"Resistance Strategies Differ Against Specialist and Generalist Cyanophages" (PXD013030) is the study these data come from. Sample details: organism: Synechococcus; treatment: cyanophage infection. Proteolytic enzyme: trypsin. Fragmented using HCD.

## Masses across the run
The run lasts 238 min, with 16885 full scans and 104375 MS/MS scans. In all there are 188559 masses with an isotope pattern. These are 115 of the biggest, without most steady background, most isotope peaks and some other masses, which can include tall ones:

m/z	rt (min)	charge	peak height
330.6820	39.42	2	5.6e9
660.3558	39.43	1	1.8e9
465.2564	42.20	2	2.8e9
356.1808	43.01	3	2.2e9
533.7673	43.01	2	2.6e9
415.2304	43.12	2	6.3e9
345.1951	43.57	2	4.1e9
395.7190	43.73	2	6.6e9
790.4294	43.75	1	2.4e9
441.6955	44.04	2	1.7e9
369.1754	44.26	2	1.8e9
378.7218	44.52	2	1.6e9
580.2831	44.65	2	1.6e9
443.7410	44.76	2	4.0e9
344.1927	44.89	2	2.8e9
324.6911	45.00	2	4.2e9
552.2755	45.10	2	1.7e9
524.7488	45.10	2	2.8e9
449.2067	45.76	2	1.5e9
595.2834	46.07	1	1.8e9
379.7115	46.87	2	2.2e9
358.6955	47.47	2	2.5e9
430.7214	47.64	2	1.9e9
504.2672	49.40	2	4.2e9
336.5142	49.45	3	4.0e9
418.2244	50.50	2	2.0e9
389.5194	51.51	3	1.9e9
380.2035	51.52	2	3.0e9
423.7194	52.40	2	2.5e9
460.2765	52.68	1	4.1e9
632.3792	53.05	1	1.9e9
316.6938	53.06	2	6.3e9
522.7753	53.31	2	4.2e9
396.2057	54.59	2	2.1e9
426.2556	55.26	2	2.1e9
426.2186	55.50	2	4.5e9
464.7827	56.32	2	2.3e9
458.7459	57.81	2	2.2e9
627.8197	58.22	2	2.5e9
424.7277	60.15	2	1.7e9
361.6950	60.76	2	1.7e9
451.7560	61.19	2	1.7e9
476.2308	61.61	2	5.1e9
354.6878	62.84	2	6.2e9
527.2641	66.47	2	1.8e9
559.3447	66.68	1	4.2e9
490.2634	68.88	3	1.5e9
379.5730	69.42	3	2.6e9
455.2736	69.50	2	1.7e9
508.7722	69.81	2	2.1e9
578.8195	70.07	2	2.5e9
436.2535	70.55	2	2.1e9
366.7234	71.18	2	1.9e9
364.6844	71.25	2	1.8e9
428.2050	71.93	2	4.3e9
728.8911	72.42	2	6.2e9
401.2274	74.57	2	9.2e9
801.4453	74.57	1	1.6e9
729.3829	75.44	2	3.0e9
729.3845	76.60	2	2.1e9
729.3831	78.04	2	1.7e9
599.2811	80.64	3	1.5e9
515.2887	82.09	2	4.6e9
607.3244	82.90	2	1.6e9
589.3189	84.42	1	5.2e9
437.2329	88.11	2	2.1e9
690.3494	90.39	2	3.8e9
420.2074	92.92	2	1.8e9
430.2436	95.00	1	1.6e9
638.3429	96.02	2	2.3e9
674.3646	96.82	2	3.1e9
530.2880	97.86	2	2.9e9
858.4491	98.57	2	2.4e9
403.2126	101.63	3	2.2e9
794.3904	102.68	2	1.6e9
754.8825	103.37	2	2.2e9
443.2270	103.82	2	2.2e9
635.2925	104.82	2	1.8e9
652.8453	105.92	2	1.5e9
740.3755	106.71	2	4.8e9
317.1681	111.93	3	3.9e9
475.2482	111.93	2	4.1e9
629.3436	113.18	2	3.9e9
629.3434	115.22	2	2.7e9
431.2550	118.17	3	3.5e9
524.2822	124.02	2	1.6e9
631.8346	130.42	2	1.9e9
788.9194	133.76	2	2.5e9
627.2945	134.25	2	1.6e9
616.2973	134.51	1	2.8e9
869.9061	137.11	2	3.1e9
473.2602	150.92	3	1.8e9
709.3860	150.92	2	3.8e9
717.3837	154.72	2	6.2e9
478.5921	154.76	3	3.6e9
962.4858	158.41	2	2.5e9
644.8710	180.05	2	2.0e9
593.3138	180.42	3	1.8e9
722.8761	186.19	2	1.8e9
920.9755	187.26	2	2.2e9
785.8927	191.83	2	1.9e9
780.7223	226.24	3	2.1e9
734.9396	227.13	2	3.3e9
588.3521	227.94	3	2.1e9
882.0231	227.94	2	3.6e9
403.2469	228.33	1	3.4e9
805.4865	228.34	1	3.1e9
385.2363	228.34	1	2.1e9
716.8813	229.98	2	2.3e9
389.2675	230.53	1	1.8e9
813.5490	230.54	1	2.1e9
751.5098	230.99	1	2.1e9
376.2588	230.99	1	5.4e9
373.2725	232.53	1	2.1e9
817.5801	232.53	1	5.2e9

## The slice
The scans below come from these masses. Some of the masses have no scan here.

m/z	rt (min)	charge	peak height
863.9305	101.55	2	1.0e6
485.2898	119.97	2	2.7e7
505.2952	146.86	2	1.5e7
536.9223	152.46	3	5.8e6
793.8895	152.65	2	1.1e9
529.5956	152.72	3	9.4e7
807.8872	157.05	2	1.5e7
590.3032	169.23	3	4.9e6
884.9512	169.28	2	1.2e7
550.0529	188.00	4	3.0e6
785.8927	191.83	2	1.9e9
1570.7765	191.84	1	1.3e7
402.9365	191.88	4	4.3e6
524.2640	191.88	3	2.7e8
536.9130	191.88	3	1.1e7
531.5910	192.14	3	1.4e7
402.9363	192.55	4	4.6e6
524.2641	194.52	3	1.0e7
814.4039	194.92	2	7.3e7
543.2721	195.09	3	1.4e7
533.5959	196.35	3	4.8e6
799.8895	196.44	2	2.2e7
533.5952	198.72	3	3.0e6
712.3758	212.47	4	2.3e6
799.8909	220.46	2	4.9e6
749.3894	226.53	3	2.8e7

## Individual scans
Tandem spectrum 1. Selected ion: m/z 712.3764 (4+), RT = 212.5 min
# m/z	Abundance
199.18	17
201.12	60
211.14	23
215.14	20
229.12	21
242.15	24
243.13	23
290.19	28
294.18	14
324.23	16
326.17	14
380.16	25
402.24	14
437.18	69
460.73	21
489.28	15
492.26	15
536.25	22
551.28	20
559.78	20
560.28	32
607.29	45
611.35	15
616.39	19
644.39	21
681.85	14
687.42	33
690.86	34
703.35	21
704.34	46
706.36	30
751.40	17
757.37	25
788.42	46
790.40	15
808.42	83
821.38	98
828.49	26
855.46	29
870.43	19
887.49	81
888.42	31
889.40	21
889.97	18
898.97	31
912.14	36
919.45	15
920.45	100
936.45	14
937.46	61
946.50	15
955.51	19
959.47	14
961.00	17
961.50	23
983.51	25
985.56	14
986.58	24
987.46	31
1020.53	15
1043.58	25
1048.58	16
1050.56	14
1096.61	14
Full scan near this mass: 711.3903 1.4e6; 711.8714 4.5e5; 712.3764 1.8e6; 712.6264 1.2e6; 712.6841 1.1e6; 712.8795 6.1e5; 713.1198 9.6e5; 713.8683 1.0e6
Peptide matches:
* IGALKEDQAGLEQKVESLEGSLQEFK	strong, 90%
Fragment annotation:
920.45	y8-NH3
808.42	y7
937.46	y8
560.28	y10-H2O^2
898.97	b17^2
855.46	b8
983.51	b10
242.15	b3
961.50	y17^2+i
460.73	y8-NH3^2
551.28	y4
955.51	b18^2
889.97	b17-H2O^2
961.00	y17^2
751.40	y6
946.50	b18-H2O^2
790.40	y7-H2O
492.26	b10^2
919.45	y8-H2O
1096.61	b11
1050.56	y9
294.18	y2

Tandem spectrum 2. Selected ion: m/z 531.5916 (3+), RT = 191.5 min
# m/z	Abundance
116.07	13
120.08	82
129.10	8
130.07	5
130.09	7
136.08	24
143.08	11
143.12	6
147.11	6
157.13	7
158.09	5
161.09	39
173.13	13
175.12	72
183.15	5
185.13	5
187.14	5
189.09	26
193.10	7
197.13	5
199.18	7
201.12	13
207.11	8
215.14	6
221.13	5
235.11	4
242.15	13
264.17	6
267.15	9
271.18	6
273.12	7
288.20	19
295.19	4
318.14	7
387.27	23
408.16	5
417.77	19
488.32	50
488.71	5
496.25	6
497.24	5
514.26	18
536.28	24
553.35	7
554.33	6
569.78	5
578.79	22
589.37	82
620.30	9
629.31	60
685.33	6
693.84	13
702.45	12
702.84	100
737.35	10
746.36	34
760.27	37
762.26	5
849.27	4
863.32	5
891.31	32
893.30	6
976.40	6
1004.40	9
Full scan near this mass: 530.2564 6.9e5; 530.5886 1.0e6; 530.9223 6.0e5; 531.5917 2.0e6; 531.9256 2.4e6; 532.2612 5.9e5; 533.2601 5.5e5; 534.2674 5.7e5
Peptide matches:
* TSFTGEDMLTTVLR with a sodium ion in place of a proton (+21.982 Da); the site is not settled	strong, 90%
Fragment annotation:
702.84	y12^2
589.37	y5
120.08	Imm-F
175.12	y1
629.31	y11^2
488.32	y4
161.09	a2
760.27	b7
746.36	y13^2
891.31	b8
189.09	b2
387.27	y3
578.79	y10^2
288.20	y2
173.13	int(TV-CO)
693.84	y12-H2O^2
201.12	int(TV)
702.45	y6
737.35	y13-H2O^2
1004.40	b9
620.30	y11-H2O^2
207.11	int(SF-CO)
318.14	b3-H2O
271.18	y2-NH3
215.14	int(LT)
976.40	a9
187.14	int(LT-CO)
197.13	int(LT-H2O)
569.78	y10-H2O^2
158.09	y1-NH3
863.32	a8
235.11	int(SF)
295.19	y5^2

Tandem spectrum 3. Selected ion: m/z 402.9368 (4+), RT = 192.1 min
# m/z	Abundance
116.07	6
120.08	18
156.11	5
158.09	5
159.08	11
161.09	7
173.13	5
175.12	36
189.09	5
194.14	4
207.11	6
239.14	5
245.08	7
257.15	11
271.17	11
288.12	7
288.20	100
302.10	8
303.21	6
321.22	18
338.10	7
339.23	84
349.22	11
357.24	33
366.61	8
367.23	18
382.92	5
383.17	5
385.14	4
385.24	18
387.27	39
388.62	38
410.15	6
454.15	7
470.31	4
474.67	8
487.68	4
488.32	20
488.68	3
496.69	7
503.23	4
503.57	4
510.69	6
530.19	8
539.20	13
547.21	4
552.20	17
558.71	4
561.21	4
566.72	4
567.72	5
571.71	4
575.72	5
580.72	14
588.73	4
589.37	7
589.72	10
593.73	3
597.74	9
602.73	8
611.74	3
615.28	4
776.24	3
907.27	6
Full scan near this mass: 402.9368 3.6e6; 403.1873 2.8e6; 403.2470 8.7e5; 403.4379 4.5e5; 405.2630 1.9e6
Against scan 2, this peptide measures about 15.97 Da heavier. The peaks in common include scan 2's b2, y1, y2, y3, y4 and y5. Shifted by that mass: that scan's b7 to 776.24, b8 to 907.27.
Peptide matches:
* TSFTGEDMLTTVLR, carrying a calcium ion in place of two protons (+37.947 Da) at an undetermined site	strong, 90%
Fragment annotation:
288.20	y2
387.27	y3
175.12	y1
488.32	y4
120.08	Imm-F
271.17	y2-NH3
589.37	y5
288.12	int(TGE)
161.09	a2
907.27	b8
158.09	y1-NH3
189.09	b2
194.14	y3^2
470.31	y4-H2O
776.24	b7

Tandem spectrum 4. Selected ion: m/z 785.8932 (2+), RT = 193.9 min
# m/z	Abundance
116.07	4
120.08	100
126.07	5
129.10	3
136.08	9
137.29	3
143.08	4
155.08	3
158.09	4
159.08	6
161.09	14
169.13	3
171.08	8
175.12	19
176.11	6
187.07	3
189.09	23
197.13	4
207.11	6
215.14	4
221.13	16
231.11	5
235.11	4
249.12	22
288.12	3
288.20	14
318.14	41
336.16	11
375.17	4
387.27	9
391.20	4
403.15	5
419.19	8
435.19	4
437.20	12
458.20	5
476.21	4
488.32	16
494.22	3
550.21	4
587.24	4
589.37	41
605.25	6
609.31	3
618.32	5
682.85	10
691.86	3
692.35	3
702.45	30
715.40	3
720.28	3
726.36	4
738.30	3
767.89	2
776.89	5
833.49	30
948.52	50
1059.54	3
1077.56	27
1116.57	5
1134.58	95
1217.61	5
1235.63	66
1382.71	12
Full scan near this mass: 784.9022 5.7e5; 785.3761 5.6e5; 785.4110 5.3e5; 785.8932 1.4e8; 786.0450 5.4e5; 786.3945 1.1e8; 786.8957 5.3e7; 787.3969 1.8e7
Relative to scan 2, the neutral mass is about 21.98 Da lighter. The peaks in common include scan 2's b2, y1, y2, y3, y4, y5 and y6. Moved by the same mass, divided by the ion's charge: scan 2's b7 to 738.30, y11^2 to 618.32, y12^2 to 691.86.
Peptide matches:
* TSFTGEDMLTTVLR	very strong, 99%
Fragment annotation:
120.08	Imm-F
1134.58	y10
1235.63	y11
948.52	y8
589.37	y5
318.14	b3-H2O
833.49	y7
702.45	y6
1077.56	y9
189.09	b2
249.12	int(FT)
175.12	y1
488.32	y4
221.13	int(FT-CO)
161.09	a2
288.20	y2
1382.71	y12
437.20	b4
336.16	b3
682.85	y12-H2O^2
387.27	y3
171.08	b2-H2O
419.19	b4-H2O
605.25	b6-H2O
207.11	int(SF-CO)
159.08	int(TG)
403.15	int(TGED)
776.89	p-H2O^2
618.32	y11^2
1217.61	y11-H2O
1116.57	y10-H2O
231.11	int(FT-H2O)
197.13	int(LT-H2O)
215.14	int(LT)
158.09	y1-NH3
726.36	y13-H2O^2
476.21	b5-H2O
235.11	int(SF)
435.19	int(FTGE)
692.35	y12^2+i
609.31	y11-H2O^2
720.28	b7-H2O
1059.54	y9-H2O
187.07	int(GE)
738.30	b7
288.12	int(TGE)
691.86	y12^2
494.22	b5

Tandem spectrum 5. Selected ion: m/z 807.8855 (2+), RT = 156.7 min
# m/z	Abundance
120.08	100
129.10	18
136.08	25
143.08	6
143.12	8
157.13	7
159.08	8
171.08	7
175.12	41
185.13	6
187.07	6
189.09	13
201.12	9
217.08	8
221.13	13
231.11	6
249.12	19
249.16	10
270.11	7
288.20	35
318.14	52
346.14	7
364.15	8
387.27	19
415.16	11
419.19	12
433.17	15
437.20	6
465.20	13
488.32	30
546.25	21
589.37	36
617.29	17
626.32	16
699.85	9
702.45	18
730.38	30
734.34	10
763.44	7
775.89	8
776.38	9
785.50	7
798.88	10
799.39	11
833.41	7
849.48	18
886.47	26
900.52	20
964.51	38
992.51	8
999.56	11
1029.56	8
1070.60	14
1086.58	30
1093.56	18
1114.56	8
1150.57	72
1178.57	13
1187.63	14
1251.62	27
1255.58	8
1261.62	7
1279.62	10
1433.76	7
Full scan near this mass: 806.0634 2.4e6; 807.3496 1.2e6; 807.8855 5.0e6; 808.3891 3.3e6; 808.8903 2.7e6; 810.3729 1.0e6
Peptide matches:
* TS[+27.9949]FTGEDM[+15.9949]LTTVLR	weak, 45%
* T[+27.9949]SFTGEDM[+15.9949]LTTVLR	very weak, 30%
* [+27.9949]-TSFTGEDM[+15.9949]LTTVLR	very weak, 15%
* none of these	very weak, 10%
Fragment annotation (top candidate):
120.08	Imm-F
1150.57	y10
175.12	y1
964.51	y8
589.37	y5
288.20	y2
488.32	y4
1086.58	y10-CH4SO
1251.62	y11
900.52	y8-CH4SO
387.27	y3
249.12	int(FT)
1093.56	y9
702.45	y6
849.48	y7
626.32	y11^2
1187.63	y11-CH4SO
189.09	a2
221.13	int(FT-CO)
465.20	b4
799.39	p-H2O^2+i
798.88	p-H2O^2
201.12	int(TV)
776.38	p-CH4SO^2+i
699.85	y12^2
217.08	b2
364.15	b3
1029.56	y9-CH4SO
775.89	p-CH4SO^2
159.08	int(TG)
346.14	b3-H2O
437.20	a4
187.07	int(GE)
231.11	int(FT-H2O)

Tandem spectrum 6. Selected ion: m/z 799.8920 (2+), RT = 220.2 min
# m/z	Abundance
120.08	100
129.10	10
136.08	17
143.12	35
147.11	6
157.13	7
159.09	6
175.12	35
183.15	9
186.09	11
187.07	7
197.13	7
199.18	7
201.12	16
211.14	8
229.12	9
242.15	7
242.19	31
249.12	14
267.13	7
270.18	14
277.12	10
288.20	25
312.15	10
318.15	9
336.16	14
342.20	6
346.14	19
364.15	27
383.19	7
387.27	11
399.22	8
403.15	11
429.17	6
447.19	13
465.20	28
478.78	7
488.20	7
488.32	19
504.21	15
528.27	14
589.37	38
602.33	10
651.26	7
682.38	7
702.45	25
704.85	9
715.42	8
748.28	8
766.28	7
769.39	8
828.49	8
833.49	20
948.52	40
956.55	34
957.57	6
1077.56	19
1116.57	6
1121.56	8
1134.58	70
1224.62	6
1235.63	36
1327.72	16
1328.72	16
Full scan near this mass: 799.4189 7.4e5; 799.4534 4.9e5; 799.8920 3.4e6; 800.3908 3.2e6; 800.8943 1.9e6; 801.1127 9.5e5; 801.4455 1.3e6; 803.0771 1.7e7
Peptide matches:
* TS[+27.9949]FTGEDMLTTVLR	very weak, 35%
* [+27.9949]-TSFTGEDMLTTVLR	very weak, 30%
* T[+27.9949]SFTGEDMLTTVLR	very weak, 25%
Fragment annotation (top candidate):
120.08	Imm-F
1134.58	y10
948.52	y8
589.37	y5
1235.63	y11
175.12	y1
465.20	b4
364.15	b3
288.20	y2
702.45	y6
833.49	y7
488.32	y4
346.14	b3-H2O
1077.56	y9
201.12	int(TV)
504.21	b5-H2O
249.12	int(FT)
336.16	a3
447.19	b4-H2O
387.27	y3
403.15	int(TGED)
748.28	b7-H2O
651.26	b6
187.07	int(GE)
1116.57	y10-H2O

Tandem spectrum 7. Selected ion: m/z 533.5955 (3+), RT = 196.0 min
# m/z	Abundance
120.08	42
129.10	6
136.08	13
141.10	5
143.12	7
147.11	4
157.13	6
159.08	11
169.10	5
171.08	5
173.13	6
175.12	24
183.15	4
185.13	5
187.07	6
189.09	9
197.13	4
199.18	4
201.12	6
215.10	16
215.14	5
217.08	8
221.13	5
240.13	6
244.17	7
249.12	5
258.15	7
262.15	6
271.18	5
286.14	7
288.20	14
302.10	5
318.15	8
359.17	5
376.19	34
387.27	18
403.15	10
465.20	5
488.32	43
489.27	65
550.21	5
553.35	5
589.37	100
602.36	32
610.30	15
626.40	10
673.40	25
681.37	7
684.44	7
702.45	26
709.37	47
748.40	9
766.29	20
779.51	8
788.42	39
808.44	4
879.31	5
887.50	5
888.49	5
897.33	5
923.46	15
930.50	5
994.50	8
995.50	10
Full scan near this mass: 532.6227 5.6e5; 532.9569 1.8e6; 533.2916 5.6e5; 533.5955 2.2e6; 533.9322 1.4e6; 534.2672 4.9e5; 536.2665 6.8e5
Compared with scan 4, the neutral mass is about 27.99 Da heavier. Shared peaks include that scan's b2, y1, y2, y3, y4, y5 and y6. Moved by the same mass: that scan's b4 to 465.20, b7 to 766.29.
Peptide matches:
* TSFT[+27.9949]GEDMLTTVLR	moderate, 80%
* none of these	very weak, 20%
Fragment annotation:
589.37	y5
488.32	y4
120.08	Imm-F
702.45	y6
175.12	y1
766.29	b7
387.27	y3
288.20	y2
189.09	b2
318.15	b3-H2O
684.44	y6-H2O
879.31	b8-H2O
171.08	b2-H2O
302.10	int(GED)
465.20	b4
930.50	y8-H2O
897.33	b8
271.18	y2-NH3

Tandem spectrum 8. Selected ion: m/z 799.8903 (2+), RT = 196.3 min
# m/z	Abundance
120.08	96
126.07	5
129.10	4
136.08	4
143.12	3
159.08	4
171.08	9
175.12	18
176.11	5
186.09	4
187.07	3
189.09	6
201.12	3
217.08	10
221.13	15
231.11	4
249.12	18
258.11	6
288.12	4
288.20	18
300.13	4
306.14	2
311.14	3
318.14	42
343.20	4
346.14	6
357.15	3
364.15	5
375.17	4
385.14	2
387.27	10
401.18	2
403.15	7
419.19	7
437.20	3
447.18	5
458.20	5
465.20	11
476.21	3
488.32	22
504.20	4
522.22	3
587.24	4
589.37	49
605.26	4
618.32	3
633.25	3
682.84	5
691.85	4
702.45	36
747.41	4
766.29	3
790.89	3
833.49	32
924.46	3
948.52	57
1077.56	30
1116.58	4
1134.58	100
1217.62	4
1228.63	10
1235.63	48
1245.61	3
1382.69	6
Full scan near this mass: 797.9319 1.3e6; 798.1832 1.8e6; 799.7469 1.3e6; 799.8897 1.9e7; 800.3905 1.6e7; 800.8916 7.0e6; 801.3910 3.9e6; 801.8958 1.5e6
Relative to scan 4, this peptide measures about 27.99 Da heavier. Shared peaks include that scan's y7, y8, y9, y10, y11, y11^2, y12 and y12^2. Moved by the same mass: scan 4's b2 to 217.08, b3 to 364.15, b4 to 465.20, b5 to 522.22, b7 to 766.29.
Peptide matches:
* TS[+27.9949]FTGEDMLTTVLR	weak, 50%
* T[+27.9949]SFTGEDMLTTVLR	very weak, 30%
* [+27.9949]-TSFTGEDMLTTVLR	very weak, 5%
Fragment annotation (top candidate):
1134.58	y10
120.08	Imm-F
948.52	y8
589.37	y5
1235.63	y11
702.45	y6
833.49	y7
1077.56	y9
488.32	y4
249.12	int(FT)
175.12	y1
288.20	y2
221.13	int(FT-CO)
465.20	b4
217.08	b2
387.27	y3
403.15	int(TGED)
189.09	a2
346.14	b3-H2O
1382.69	y12
364.15	b3
447.18	b4-H2O
682.84	y12-H2O^2
288.12	int(TGE)
1116.58	y10-H2O
159.08	int(TG)
1217.62	y11-H2O
231.11	int(FT-H2O)
691.85	y12^2
504.20	b5-H2O
437.20	a4
766.29	b7
618.32	y11^2
633.25	b6-H2O
790.89	p-H2O^2
187.07	int(GE)
522.22	b5
201.12	int(TV)
306.14	int(FTG)

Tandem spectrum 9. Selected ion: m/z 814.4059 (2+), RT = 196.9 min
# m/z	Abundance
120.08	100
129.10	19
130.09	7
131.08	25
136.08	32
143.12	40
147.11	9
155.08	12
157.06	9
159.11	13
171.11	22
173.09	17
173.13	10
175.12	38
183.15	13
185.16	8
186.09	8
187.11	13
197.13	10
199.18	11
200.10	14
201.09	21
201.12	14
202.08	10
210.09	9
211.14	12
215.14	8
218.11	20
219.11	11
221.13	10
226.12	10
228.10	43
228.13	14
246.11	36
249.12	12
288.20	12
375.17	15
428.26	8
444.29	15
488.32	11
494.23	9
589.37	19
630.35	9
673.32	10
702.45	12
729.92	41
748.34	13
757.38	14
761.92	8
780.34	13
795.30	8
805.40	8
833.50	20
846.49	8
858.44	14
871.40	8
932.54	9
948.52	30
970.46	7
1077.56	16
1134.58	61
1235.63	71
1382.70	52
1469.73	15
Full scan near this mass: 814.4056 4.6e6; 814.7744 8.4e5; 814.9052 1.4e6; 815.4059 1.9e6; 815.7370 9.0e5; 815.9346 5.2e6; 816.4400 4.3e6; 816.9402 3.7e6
Relative to scan 4, this peptide measures about 57.03 Da heavier. Shared peaks include scan 4's y4, y5, y6, y8, y9, y10, y11 and y12. Shifted by that mass: scan 4's b2 to 246.11, b4 to 494.23.
Peptide matches:
* [+57.0215]-TSFTGEDMLTTVLR	strong, 85%
* none of these	very weak, 15%
Fragment annotation:
120.08	Imm-F
1235.63	y11
1134.58	y10
1382.70	y12
228.10	b2-H2O
175.12	y1
246.11	b2
948.52	y8
131.08	a1
218.11	a2
589.37	y5
1077.56	y9
375.17	b3-H2O
1469.73	y13
201.12	int(TV)
288.20	y2
702.45	y6
249.12	int(FT)
488.32	y4
173.13	int(TV-CO)
221.13	int(FT-CO)
197.13	int(LT-H2O)
494.23	b4
805.40	p-H2O^2
215.14	int(LT)

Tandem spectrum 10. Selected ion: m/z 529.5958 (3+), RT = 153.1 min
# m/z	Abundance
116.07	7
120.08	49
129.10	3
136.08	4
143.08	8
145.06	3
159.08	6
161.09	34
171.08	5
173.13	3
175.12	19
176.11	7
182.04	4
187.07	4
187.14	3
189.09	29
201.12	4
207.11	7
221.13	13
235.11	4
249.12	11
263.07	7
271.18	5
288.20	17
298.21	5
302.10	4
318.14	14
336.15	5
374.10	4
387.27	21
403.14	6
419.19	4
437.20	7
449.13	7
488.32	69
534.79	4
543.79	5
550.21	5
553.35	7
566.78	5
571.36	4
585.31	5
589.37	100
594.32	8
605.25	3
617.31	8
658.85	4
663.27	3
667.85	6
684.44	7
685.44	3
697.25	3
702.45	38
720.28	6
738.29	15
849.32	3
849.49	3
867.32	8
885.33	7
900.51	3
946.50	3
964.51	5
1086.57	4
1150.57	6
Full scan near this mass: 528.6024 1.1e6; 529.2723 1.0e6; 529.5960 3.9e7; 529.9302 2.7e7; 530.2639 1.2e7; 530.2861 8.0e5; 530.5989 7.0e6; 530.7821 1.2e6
Relative to scan 4, the neutral mass is about 15.99 Da heavier. The peaks in common include scan 4's b4, b7, y1, y2, y3, y4, y5 and y6. Moved by the same mass: scan 4's y7 to 849.49, y8 to 964.51, y10 to 1150.57.
Peptide matches:
* TSFTGEDM[+15.9949]LTTVLR	very strong, 99%
Fragment annotation:
589.37	y5
488.32	y4
120.08	Imm-F
702.45	y6
161.09	a2
189.09	b2
387.27	y3
175.12	y1
288.20	y2
738.29	b7
318.14	b3-H2O
221.13	int(FT-CO)
249.12	int(FT)
867.32	b8-H2O
617.31	y11-H2O^2
449.13	int(GEDM[+15.9949])
885.33	b8
263.07	int(DM[+15.9949])
437.20	b4
207.11	int(SF-CO)
684.44	y6-H2O
720.28	b7-H2O
403.14	int(TGED)
1150.57	y10
159.08	int(TG)
336.15	b3
566.78	y10-H2O^2
171.08	b2-H2O
964.51	y8
271.18	y2-NH3
419.19	b4-H2O
235.11	int(SF)
187.07	int(GE)
302.10	int(GED)
571.36	y5-H2O
201.12	int(TV)
946.50	y8-H2O
849.49	y7
173.13	int(TV-CO)
605.25	b6-H2O
900.51	y8-CH4SO

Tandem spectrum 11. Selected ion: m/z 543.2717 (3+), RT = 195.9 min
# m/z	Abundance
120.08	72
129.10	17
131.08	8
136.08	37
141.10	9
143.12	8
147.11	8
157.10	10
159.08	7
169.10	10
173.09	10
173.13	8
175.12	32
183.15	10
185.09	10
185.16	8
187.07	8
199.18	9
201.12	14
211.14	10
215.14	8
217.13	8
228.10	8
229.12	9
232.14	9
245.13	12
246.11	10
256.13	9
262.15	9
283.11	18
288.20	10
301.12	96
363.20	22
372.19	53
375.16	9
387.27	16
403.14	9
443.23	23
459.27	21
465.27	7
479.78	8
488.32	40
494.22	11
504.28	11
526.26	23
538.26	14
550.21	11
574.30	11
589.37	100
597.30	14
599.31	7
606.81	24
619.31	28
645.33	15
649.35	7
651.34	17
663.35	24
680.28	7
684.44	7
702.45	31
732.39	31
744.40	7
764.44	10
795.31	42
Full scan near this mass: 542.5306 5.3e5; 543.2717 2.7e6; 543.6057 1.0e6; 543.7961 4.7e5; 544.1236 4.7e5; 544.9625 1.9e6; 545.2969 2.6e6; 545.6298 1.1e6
Same neutral mass as scan 9, at another charge. Recurring here: scan 9's b2, b4, y1, y2, y4, y5 and y6.
Peptide matches:
* [+57.0215]-TSFTGEDMLTTVLR	strong, 90%
Fragment annotation:
589.37	y5
120.08	Imm-F
795.31	b7
488.32	y4
175.12	y1
702.45	y6
387.27	y3
494.22	b4
288.20	y2
246.11	b2
375.16	b3-H2O
403.14	int(TGED)
228.10	b2-H2O
131.08	a1
159.08	b1
680.28	b6
684.44	y6-H2O

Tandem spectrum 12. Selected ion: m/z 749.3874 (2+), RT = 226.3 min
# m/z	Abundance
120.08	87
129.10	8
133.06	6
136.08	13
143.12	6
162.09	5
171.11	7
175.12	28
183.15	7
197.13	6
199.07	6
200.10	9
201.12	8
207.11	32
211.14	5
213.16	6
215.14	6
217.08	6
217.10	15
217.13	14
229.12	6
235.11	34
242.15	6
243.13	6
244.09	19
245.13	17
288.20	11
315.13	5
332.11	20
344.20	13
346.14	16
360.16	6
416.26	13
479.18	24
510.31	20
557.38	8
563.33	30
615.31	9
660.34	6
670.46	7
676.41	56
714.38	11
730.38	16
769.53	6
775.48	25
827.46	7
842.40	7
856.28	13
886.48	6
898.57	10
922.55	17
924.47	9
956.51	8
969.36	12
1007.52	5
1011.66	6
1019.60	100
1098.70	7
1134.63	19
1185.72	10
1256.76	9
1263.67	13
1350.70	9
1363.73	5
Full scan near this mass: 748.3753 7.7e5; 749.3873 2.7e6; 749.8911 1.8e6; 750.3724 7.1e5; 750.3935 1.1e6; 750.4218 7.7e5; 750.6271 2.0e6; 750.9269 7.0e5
Peptide matches:
* FSEDPFVLFQLR	very strong, 99%
Fragment annotation:
1019.60	y8
120.08	Imm-F
676.41	y5
235.11	b2
207.11	a2
563.33	y4
175.12	y1
775.48	y6
479.18	b4
332.11	int(SED)
510.31	y8^2
1134.63	y9
245.13	int(PF)
922.55	y7
346.14	b3-H2O
217.10	b2-H2O
217.13	int(PF-CO)
1263.67	y10
344.20	int(PFV)
416.26	y3
288.20	y2
1350.70	y11
360.16	int(DPF)
199.07	int(SE-H2O)
217.08	int(SE)
213.16	int(VL)
242.15	int(QL)

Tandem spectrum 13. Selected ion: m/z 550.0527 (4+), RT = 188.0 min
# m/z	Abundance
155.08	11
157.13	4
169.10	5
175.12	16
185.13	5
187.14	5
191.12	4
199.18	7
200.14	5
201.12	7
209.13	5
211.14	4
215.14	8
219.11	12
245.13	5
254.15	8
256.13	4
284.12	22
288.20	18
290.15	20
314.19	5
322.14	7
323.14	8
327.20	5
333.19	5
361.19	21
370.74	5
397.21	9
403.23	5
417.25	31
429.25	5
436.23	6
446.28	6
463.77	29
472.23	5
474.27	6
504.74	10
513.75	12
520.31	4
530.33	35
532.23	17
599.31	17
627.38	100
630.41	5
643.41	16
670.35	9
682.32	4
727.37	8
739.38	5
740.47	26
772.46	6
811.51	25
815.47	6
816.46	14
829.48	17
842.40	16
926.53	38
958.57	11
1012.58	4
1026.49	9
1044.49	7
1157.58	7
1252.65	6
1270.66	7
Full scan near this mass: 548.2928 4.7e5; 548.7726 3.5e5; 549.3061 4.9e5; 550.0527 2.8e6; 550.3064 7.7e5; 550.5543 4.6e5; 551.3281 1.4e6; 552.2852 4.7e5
Peptide matches:
* VRVEDAGDTTLLPGELIELR selected as M+1	very strong, 99%
Fragment annotation:
627.38	y11^2
926.53	y8
530.33	y4
417.25	y3
463.77	y8^2
284.12	int(PGE)
288.20	y2
829.48	y7
599.31	b5
643.41	y5
842.40	b8
175.12	y1
513.75	b10-H2O^2
155.08	int(PG)
397.21	int(LPGE)
670.35	b6
1026.49	b10-H2O
727.37	b7
215.14	int(TL)
1044.49	b10
1157.58	b11
1270.66	b12
772.46	y6
1252.65	b12-H2O
472.23	b9^2
209.13	y3^2
187.14	int(TL-CO)
520.31	y9^2
211.14	int(LP)

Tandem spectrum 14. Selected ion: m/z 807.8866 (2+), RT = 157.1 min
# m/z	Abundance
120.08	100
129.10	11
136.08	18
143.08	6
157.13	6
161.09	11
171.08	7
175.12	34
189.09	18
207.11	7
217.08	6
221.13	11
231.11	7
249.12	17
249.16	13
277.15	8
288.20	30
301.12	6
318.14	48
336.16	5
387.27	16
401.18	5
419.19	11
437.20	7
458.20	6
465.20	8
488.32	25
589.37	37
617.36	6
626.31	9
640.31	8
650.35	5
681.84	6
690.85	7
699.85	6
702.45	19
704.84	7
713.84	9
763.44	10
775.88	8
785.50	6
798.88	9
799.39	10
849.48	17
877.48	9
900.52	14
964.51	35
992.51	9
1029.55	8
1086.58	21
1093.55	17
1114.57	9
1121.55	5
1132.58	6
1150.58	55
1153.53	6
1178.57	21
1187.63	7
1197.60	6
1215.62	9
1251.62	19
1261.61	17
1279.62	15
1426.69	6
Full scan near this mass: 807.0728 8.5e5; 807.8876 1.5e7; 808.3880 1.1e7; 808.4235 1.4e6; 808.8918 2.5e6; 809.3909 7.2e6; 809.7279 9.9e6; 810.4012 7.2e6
Against scan 10, the neutral mass is about 27.99 Da heavier. Shared peaks include scan 10's y2, y3, y4, y5, y6, y7, y8 and y10. Moved by the same mass: that scan's b4 to 465.20.
Peptide matches:
* TSFT[+27.9949]GEDM[+15.9949]LTTVLR	strong, 85%
* none of these	very weak, 15%
Fragment annotation:
120.08	Imm-F
1150.58	y10
318.14	b3-H2O
589.37	y5
964.51	y8
175.12	y1
288.20	y2
488.32	y4
1086.58	y10-CH4SO
702.45	y6
189.09	b2
849.48	y7
1261.61	y11-H2O
1093.55	y9
387.27	y3
1279.62	y11
900.52	y8-CH4SO
161.09	a2
799.39	p-H2O^2+i
798.88	p-H2O^2
1215.62	y11-CH4SO
713.84	y12^2
775.88	p-CH4SO^2
465.20	b4
640.31	y11^2
1029.55	y9-CH4SO
704.84	y12-H2O^2
171.08	b2-H2O
437.20	a4
1426.69	y12
681.84	y12-CH4SO^2
336.16	b3

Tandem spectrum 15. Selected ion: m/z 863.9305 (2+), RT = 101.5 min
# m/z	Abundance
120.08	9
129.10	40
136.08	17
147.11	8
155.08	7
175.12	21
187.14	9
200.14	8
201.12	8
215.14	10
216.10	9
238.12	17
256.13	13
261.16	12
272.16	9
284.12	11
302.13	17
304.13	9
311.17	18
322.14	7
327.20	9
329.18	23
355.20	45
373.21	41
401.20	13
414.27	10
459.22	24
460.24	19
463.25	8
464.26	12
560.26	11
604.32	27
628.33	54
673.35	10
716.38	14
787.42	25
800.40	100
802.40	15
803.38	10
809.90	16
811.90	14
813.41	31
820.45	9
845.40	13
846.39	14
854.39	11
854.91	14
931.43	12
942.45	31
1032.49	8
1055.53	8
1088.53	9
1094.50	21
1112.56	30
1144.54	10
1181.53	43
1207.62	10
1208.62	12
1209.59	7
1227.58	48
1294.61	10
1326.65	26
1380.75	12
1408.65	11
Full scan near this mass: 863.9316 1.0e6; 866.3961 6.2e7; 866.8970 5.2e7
Peptide matches:
* ATT[+27.9949]VVDGLEGQPASPEK	moderate, 75%
* AT[+27.9949]TVVDGLEGQPASPEK	very weak, 10%
* none of these	very weak, 15%
Fragment annotation (top candidate):
628.33	y6
1227.58	y12
355.20	y3-H2O
373.21	y3
129.10	y1-H2O
813.41	y8
942.45	y9
1112.56	y11
1326.65	y13
460.24	y4
238.12	int(PAS-H2O)
302.13	b3
401.20	b4
256.13	int(PAS)
284.12	b3-H2O
147.11	y1
1055.53	y10
155.08	b2-H2O

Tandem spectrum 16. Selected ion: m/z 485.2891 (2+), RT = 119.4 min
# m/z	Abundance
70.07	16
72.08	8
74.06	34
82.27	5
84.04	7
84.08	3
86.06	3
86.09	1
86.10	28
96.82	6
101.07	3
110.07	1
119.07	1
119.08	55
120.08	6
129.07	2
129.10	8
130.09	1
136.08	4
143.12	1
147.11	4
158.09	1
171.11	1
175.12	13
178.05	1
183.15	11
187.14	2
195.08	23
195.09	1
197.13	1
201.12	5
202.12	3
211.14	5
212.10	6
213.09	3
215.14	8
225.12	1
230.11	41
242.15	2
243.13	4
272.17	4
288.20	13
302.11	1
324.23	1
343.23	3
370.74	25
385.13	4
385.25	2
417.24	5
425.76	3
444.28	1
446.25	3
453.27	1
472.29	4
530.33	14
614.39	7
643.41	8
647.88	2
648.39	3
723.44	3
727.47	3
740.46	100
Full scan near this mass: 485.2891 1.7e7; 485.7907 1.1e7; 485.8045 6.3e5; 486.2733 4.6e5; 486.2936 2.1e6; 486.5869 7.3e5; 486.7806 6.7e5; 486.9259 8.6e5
Peptide matches:
* TQPLLELR	very strong, 99%
Fragment annotation:
740.46	y6
230.11	b2
74.06	a1
86.10	Imm-L/I
370.74	y6^2
70.07	Imm-P
530.33	y4
175.12	y1
288.20	y2
183.15	int(PL-CO)
215.14	int(LE-CO)
643.41	y5
84.04	Imm-E-H2O
212.10	b2-H2O
211.14	int(PL)
417.24	y3
243.13	int(LE)
425.76	y7-H2O^2
202.12	a2
101.07	Imm-Q
213.09	b2-NH3
723.44	y6-NH3
158.09	y1-NH3
225.12	int(LE-H2O)
324.23	int(PLL)

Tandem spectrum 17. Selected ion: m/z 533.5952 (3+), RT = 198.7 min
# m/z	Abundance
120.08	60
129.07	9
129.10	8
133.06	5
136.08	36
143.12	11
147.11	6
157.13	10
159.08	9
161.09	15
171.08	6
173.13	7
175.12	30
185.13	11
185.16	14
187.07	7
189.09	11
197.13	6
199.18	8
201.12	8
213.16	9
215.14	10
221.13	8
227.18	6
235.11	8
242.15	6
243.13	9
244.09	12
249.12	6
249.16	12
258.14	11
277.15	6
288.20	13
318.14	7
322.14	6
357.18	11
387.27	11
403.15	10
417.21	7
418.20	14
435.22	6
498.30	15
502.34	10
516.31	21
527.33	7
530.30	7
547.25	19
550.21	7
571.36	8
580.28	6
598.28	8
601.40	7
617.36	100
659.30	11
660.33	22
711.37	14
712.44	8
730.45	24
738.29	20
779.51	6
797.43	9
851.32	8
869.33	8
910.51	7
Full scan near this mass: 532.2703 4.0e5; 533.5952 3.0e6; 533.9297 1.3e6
Compared with scan 14, the neutral mass is about 15.99 Da lighter. Recurring here: scan 14's b2, y1, y2 and y3.
Peptide matches:
* TSFTGEDMLTT[+27.9949]VLR	strong, 90%
Fragment annotation:
617.36	y5
120.08	Imm-F
175.12	y1
730.45	y6
516.31	y4
738.29	b7
161.09	a2
498.30	y4-H2O
185.16	int(VL-CO)
288.20	y2
387.27	y3
189.09	b2
215.14	int(LT)
403.15	int(TGED)
159.08	int(TG)
213.16	int(VL)
235.11	int(SF)
851.32	b8-H2O
869.33	b8
221.13	int(FT-CO)
318.14	b3-H2O
187.07	int(GE)
197.13	int(LT-H2O)
249.12	int(FT)
171.08	b2-H2O

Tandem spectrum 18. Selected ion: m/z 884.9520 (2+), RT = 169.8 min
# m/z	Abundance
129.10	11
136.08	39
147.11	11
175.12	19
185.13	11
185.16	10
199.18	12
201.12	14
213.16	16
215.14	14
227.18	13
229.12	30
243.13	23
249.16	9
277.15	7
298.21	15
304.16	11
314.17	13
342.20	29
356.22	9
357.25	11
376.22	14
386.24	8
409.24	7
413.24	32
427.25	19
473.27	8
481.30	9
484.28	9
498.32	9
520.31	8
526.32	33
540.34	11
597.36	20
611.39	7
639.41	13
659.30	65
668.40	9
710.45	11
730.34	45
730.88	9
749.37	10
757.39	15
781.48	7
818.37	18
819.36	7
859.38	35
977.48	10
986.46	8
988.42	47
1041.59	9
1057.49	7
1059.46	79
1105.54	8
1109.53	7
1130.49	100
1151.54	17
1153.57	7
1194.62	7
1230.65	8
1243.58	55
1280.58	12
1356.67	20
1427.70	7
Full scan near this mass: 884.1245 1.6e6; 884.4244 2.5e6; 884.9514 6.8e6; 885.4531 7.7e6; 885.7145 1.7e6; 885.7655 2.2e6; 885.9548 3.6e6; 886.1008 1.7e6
Peptide matches:
* VELALLAAEEAPEEER	very strong, 99%
Fragment annotation:
1130.49	y10
1059.46	y9
659.30	y5
1243.58	y11
988.42	y8
730.34	y6
859.38	y7
526.32	b5
413.24	b4
229.12	b2
342.20	b3
243.13	int(EL)
1356.67	y12
175.12	y1
427.25	int(ELAL)
298.21	int(LAL)
201.12	a2
215.14	int(EL-CO)
639.41	b6
227.18	int(LL)
314.17	int(ELA)
199.18	int(LL-CO)
710.45	b7
185.13	int(LA)
304.16	y2
498.32	a5
781.48	b8
1427.70	y13

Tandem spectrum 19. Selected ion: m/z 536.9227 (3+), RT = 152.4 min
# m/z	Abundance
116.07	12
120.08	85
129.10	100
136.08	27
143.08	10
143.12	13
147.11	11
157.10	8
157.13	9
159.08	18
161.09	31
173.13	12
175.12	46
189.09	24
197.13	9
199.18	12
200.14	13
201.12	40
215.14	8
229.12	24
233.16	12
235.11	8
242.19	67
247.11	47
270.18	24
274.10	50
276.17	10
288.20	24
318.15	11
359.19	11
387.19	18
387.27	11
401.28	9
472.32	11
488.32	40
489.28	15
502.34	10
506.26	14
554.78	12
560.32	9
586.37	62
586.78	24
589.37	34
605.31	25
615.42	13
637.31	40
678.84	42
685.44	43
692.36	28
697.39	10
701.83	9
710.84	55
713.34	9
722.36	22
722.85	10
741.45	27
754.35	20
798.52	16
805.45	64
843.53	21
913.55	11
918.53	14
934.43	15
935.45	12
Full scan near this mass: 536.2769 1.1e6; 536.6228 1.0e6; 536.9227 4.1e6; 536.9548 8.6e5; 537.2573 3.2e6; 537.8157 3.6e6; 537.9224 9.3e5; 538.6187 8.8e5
Against scan 2, the neutral mass is about 15.99 Da heavier. The peaks in common include that scan's b2, y1, y2, y3, y4 and y5. Moved by the same mass, divided by the ion's charge: that scan's y10^2 to 586.78, y11^2 to 637.31, y12^2 to 710.84, y13^2 to 754.35.
Peptide matches:
* TSFTGEDM[+15.9949]LTTVLR + a sodium ion in place of a proton (+21.982 Da) (site open)	strong, 90%
Fragment annotation:
120.08	Imm-F
710.84	y12^2
175.12	y1
678.84	y12-CH4SO^2
637.31	y11^2
488.32	y4
589.37	y5
161.09	a2
605.31	y11-CH4SO^2
288.20	y2
189.09	b2
586.78	y10^2
754.35	y13^2
554.78	y10-CH4SO^2
387.27	y3
318.15	b3-H2O
701.83	y12-H2O^2

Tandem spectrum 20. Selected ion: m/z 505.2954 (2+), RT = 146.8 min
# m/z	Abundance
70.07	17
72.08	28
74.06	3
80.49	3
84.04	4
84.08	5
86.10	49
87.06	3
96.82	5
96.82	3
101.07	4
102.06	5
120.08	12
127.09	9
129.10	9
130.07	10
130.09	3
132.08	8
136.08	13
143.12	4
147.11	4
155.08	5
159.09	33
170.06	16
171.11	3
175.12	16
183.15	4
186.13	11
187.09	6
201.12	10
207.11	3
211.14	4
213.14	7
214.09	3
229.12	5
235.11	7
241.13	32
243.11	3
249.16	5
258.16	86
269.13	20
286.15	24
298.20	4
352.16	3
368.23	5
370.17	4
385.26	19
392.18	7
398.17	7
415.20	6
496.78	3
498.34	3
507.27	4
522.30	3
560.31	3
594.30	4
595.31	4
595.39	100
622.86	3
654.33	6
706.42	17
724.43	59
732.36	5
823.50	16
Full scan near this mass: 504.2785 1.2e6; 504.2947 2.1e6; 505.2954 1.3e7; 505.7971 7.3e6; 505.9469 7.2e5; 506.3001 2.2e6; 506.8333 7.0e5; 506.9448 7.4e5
Peptide matches:
* WVEPLPLR	very strong, 99%
Fragment annotation:
595.39	y5
258.16	a2
724.43	y6
86.10	Imm-L/I
159.09	Imm-W
72.08	Imm-V
286.15	b2
385.26	y3
706.42	y6-H2O
70.07	Imm-P
823.50	y7
175.12	y1
201.12	int(VE-CO)
415.20	b3
368.23	y3-NH3
229.12	int(VE)
102.06	Imm-E
298.20	y5^2
84.04	Imm-E-H2O
211.14	int(PL)
183.15	int(PL-CO)
496.78	p-NH3^2
498.34	y4

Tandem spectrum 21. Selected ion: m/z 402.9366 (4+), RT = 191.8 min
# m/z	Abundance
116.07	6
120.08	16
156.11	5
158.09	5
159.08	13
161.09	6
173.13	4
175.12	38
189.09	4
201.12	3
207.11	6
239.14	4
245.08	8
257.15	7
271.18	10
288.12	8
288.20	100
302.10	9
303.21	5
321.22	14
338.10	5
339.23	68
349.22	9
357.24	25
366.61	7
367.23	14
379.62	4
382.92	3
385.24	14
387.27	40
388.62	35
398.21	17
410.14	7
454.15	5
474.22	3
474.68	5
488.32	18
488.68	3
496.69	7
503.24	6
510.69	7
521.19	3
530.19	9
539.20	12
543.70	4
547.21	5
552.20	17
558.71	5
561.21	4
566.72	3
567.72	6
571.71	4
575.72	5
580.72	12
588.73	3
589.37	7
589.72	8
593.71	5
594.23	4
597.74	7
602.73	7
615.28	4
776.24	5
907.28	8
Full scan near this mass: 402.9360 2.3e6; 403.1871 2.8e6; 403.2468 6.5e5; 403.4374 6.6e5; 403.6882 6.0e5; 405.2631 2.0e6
Same precursor as scan 3 and at about the same time. A modification may sit on another residue here, which would move the fragments between the two sites. The peaks in common include that scan's b2, b7, b8, y1, y2, y3, y4 and y5.
Peptide matches:
* TSFTGEDMLTTVLR with a calcium ion in place of two protons (+37.947 Da) (unlocalised)	strong, 90%
Fragment annotation:
288.20	y2
387.27	y3
175.12	y1
488.32	y4
120.08	Imm-F
271.18	y2-NH3
907.28	b8
589.37	y5
161.09	a2
158.09	y1-NH3
776.24	b7
189.09	b2

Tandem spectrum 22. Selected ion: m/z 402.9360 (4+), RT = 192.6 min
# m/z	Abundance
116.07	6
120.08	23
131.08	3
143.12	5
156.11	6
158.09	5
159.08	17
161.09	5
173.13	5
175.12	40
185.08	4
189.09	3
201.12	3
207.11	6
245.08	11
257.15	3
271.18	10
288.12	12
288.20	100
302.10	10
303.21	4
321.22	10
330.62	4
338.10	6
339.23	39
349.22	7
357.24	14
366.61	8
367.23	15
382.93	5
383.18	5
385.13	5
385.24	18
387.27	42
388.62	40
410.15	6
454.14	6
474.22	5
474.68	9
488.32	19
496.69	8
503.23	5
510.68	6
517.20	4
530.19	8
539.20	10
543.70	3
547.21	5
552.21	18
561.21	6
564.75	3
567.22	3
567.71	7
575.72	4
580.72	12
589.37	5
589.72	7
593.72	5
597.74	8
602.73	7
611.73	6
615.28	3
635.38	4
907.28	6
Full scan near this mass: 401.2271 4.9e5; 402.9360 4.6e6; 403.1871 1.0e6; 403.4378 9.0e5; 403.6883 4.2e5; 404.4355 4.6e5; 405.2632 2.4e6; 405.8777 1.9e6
The same precursor as scan 21. Shared peaks include that scan's b2, b8, y1, y2, y3, y4 and y5.
Peptide matches:
* TSFTGEDMLTTVLR with a calcium ion in place of two protons (+37.947 Da) (unlocalised)	strong, 90%
Fragment annotation:
288.20	y2
387.27	y3
175.12	y1
120.08	Imm-F
488.32	y4
271.18	y2-NH3
907.28	b8
161.09	a2
158.09	y1-NH3
589.37	y5
189.09	b2

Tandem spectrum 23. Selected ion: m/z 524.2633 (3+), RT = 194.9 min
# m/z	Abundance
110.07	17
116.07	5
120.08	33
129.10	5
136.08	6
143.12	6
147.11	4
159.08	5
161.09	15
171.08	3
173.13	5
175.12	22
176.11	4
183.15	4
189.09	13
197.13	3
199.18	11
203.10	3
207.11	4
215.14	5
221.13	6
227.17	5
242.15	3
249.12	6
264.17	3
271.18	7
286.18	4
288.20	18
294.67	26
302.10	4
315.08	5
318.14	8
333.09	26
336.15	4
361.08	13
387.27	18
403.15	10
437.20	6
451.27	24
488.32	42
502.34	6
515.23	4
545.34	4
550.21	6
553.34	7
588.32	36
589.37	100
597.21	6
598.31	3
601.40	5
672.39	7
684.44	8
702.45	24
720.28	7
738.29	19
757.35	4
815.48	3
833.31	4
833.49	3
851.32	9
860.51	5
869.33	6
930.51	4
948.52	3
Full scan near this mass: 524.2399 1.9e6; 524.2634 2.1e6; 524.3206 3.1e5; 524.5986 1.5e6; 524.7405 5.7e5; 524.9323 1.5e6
Same neutral mass as scan 4, at another charge. Shared peaks include that scan's y1, y2, y3, y4, y5, y6, y7 and y8.
Peptide matches:
* TSFTGEDMLTTVLR	very strong, 99%
Fragment annotation:
589.37	y5
488.32	y4
120.08	Imm-F
702.45	y6
175.12	y1
738.29	b7
387.27	y3
288.20	y2
161.09	a2
189.09	b2
403.15	int(TGED)
851.32	b8-H2O
318.14	b3-H2O
684.44	y6-H2O
271.18	y2-NH3
720.28	b7-H2O
869.33	b8
249.12	int(FT)
221.13	int(FT-CO)
437.20	b4
215.14	int(LT)
159.08	int(TG)
302.10	int(GED)
286.18	y5-H2O^2
336.15	b3
930.51	y8-H2O
171.08	b2-H2O
833.49	y7
948.52	y8
203.10	int(TT)
815.48	y7-H2O
197.13	int(LT-H2O)

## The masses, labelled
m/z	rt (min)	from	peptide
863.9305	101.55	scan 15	ATT[+27.9949]VVDGLEGQPASPEK (site uncertain)
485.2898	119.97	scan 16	TQPLLELR
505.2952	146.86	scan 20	WVEPLPLR
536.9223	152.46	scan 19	TSFTGEDM[+15.9949]LTTVLR + a sodium ion in place of a proton (+21.982 Da) (site open)
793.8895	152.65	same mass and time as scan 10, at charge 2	TSFTGEDM[+15.9949]LTTVLR
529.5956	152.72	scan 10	TSFTGEDM[+15.9949]LTTVLR
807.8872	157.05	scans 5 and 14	TSFT[+27.9949]GEDM[+15.9949]LTTVLR
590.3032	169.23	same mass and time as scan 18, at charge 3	VELALLAAEEAPEEER
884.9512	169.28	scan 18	VELALLAAEEAPEEER
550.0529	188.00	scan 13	VRVEDAGDTTLLPGELIELR selected as M+1
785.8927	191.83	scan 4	TSFTGEDMLTTVLR
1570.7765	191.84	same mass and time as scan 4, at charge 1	TSFTGEDMLTTVLR
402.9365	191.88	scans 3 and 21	TSFTGEDMLTTVLR + a calcium ion in place of two protons (+37.947 Da) (site open)
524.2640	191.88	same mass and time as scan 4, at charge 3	TSFTGEDMLTTVLR
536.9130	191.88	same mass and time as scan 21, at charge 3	TSFTGEDMLTTVLR + a calcium ion in place of two protons (+37.947 Da) (site open)
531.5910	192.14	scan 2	TSFTGEDMLTTVLR, carrying a sodium ion in place of a proton (+21.982 Da) at an undetermined site
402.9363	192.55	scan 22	TSFTGEDMLTTVLR and a calcium ion in place of two protons (+37.947 Da), position not fixed by the fragments
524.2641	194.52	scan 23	TSFTGEDMLTTVLR
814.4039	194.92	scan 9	[+57.0215]-TSFTGEDMLTTVLR
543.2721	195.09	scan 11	[+57.0215]-TSFTGEDMLTTVLR
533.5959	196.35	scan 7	TSFT[+27.9949]GEDMLTTVLR (uncertain)
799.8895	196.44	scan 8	TS[+27.9949]FTGEDMLTTVLR (site uncertain)
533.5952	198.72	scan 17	TSFTGEDMLTT[+27.9949]VLR
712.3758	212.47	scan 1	IGALKEDQAGLEQKVESLEGSLQEFK
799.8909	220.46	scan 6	TS[+27.9949]FTGEDMLTTVLR (site uncertain)
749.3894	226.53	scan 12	FSEDPFVLFQLR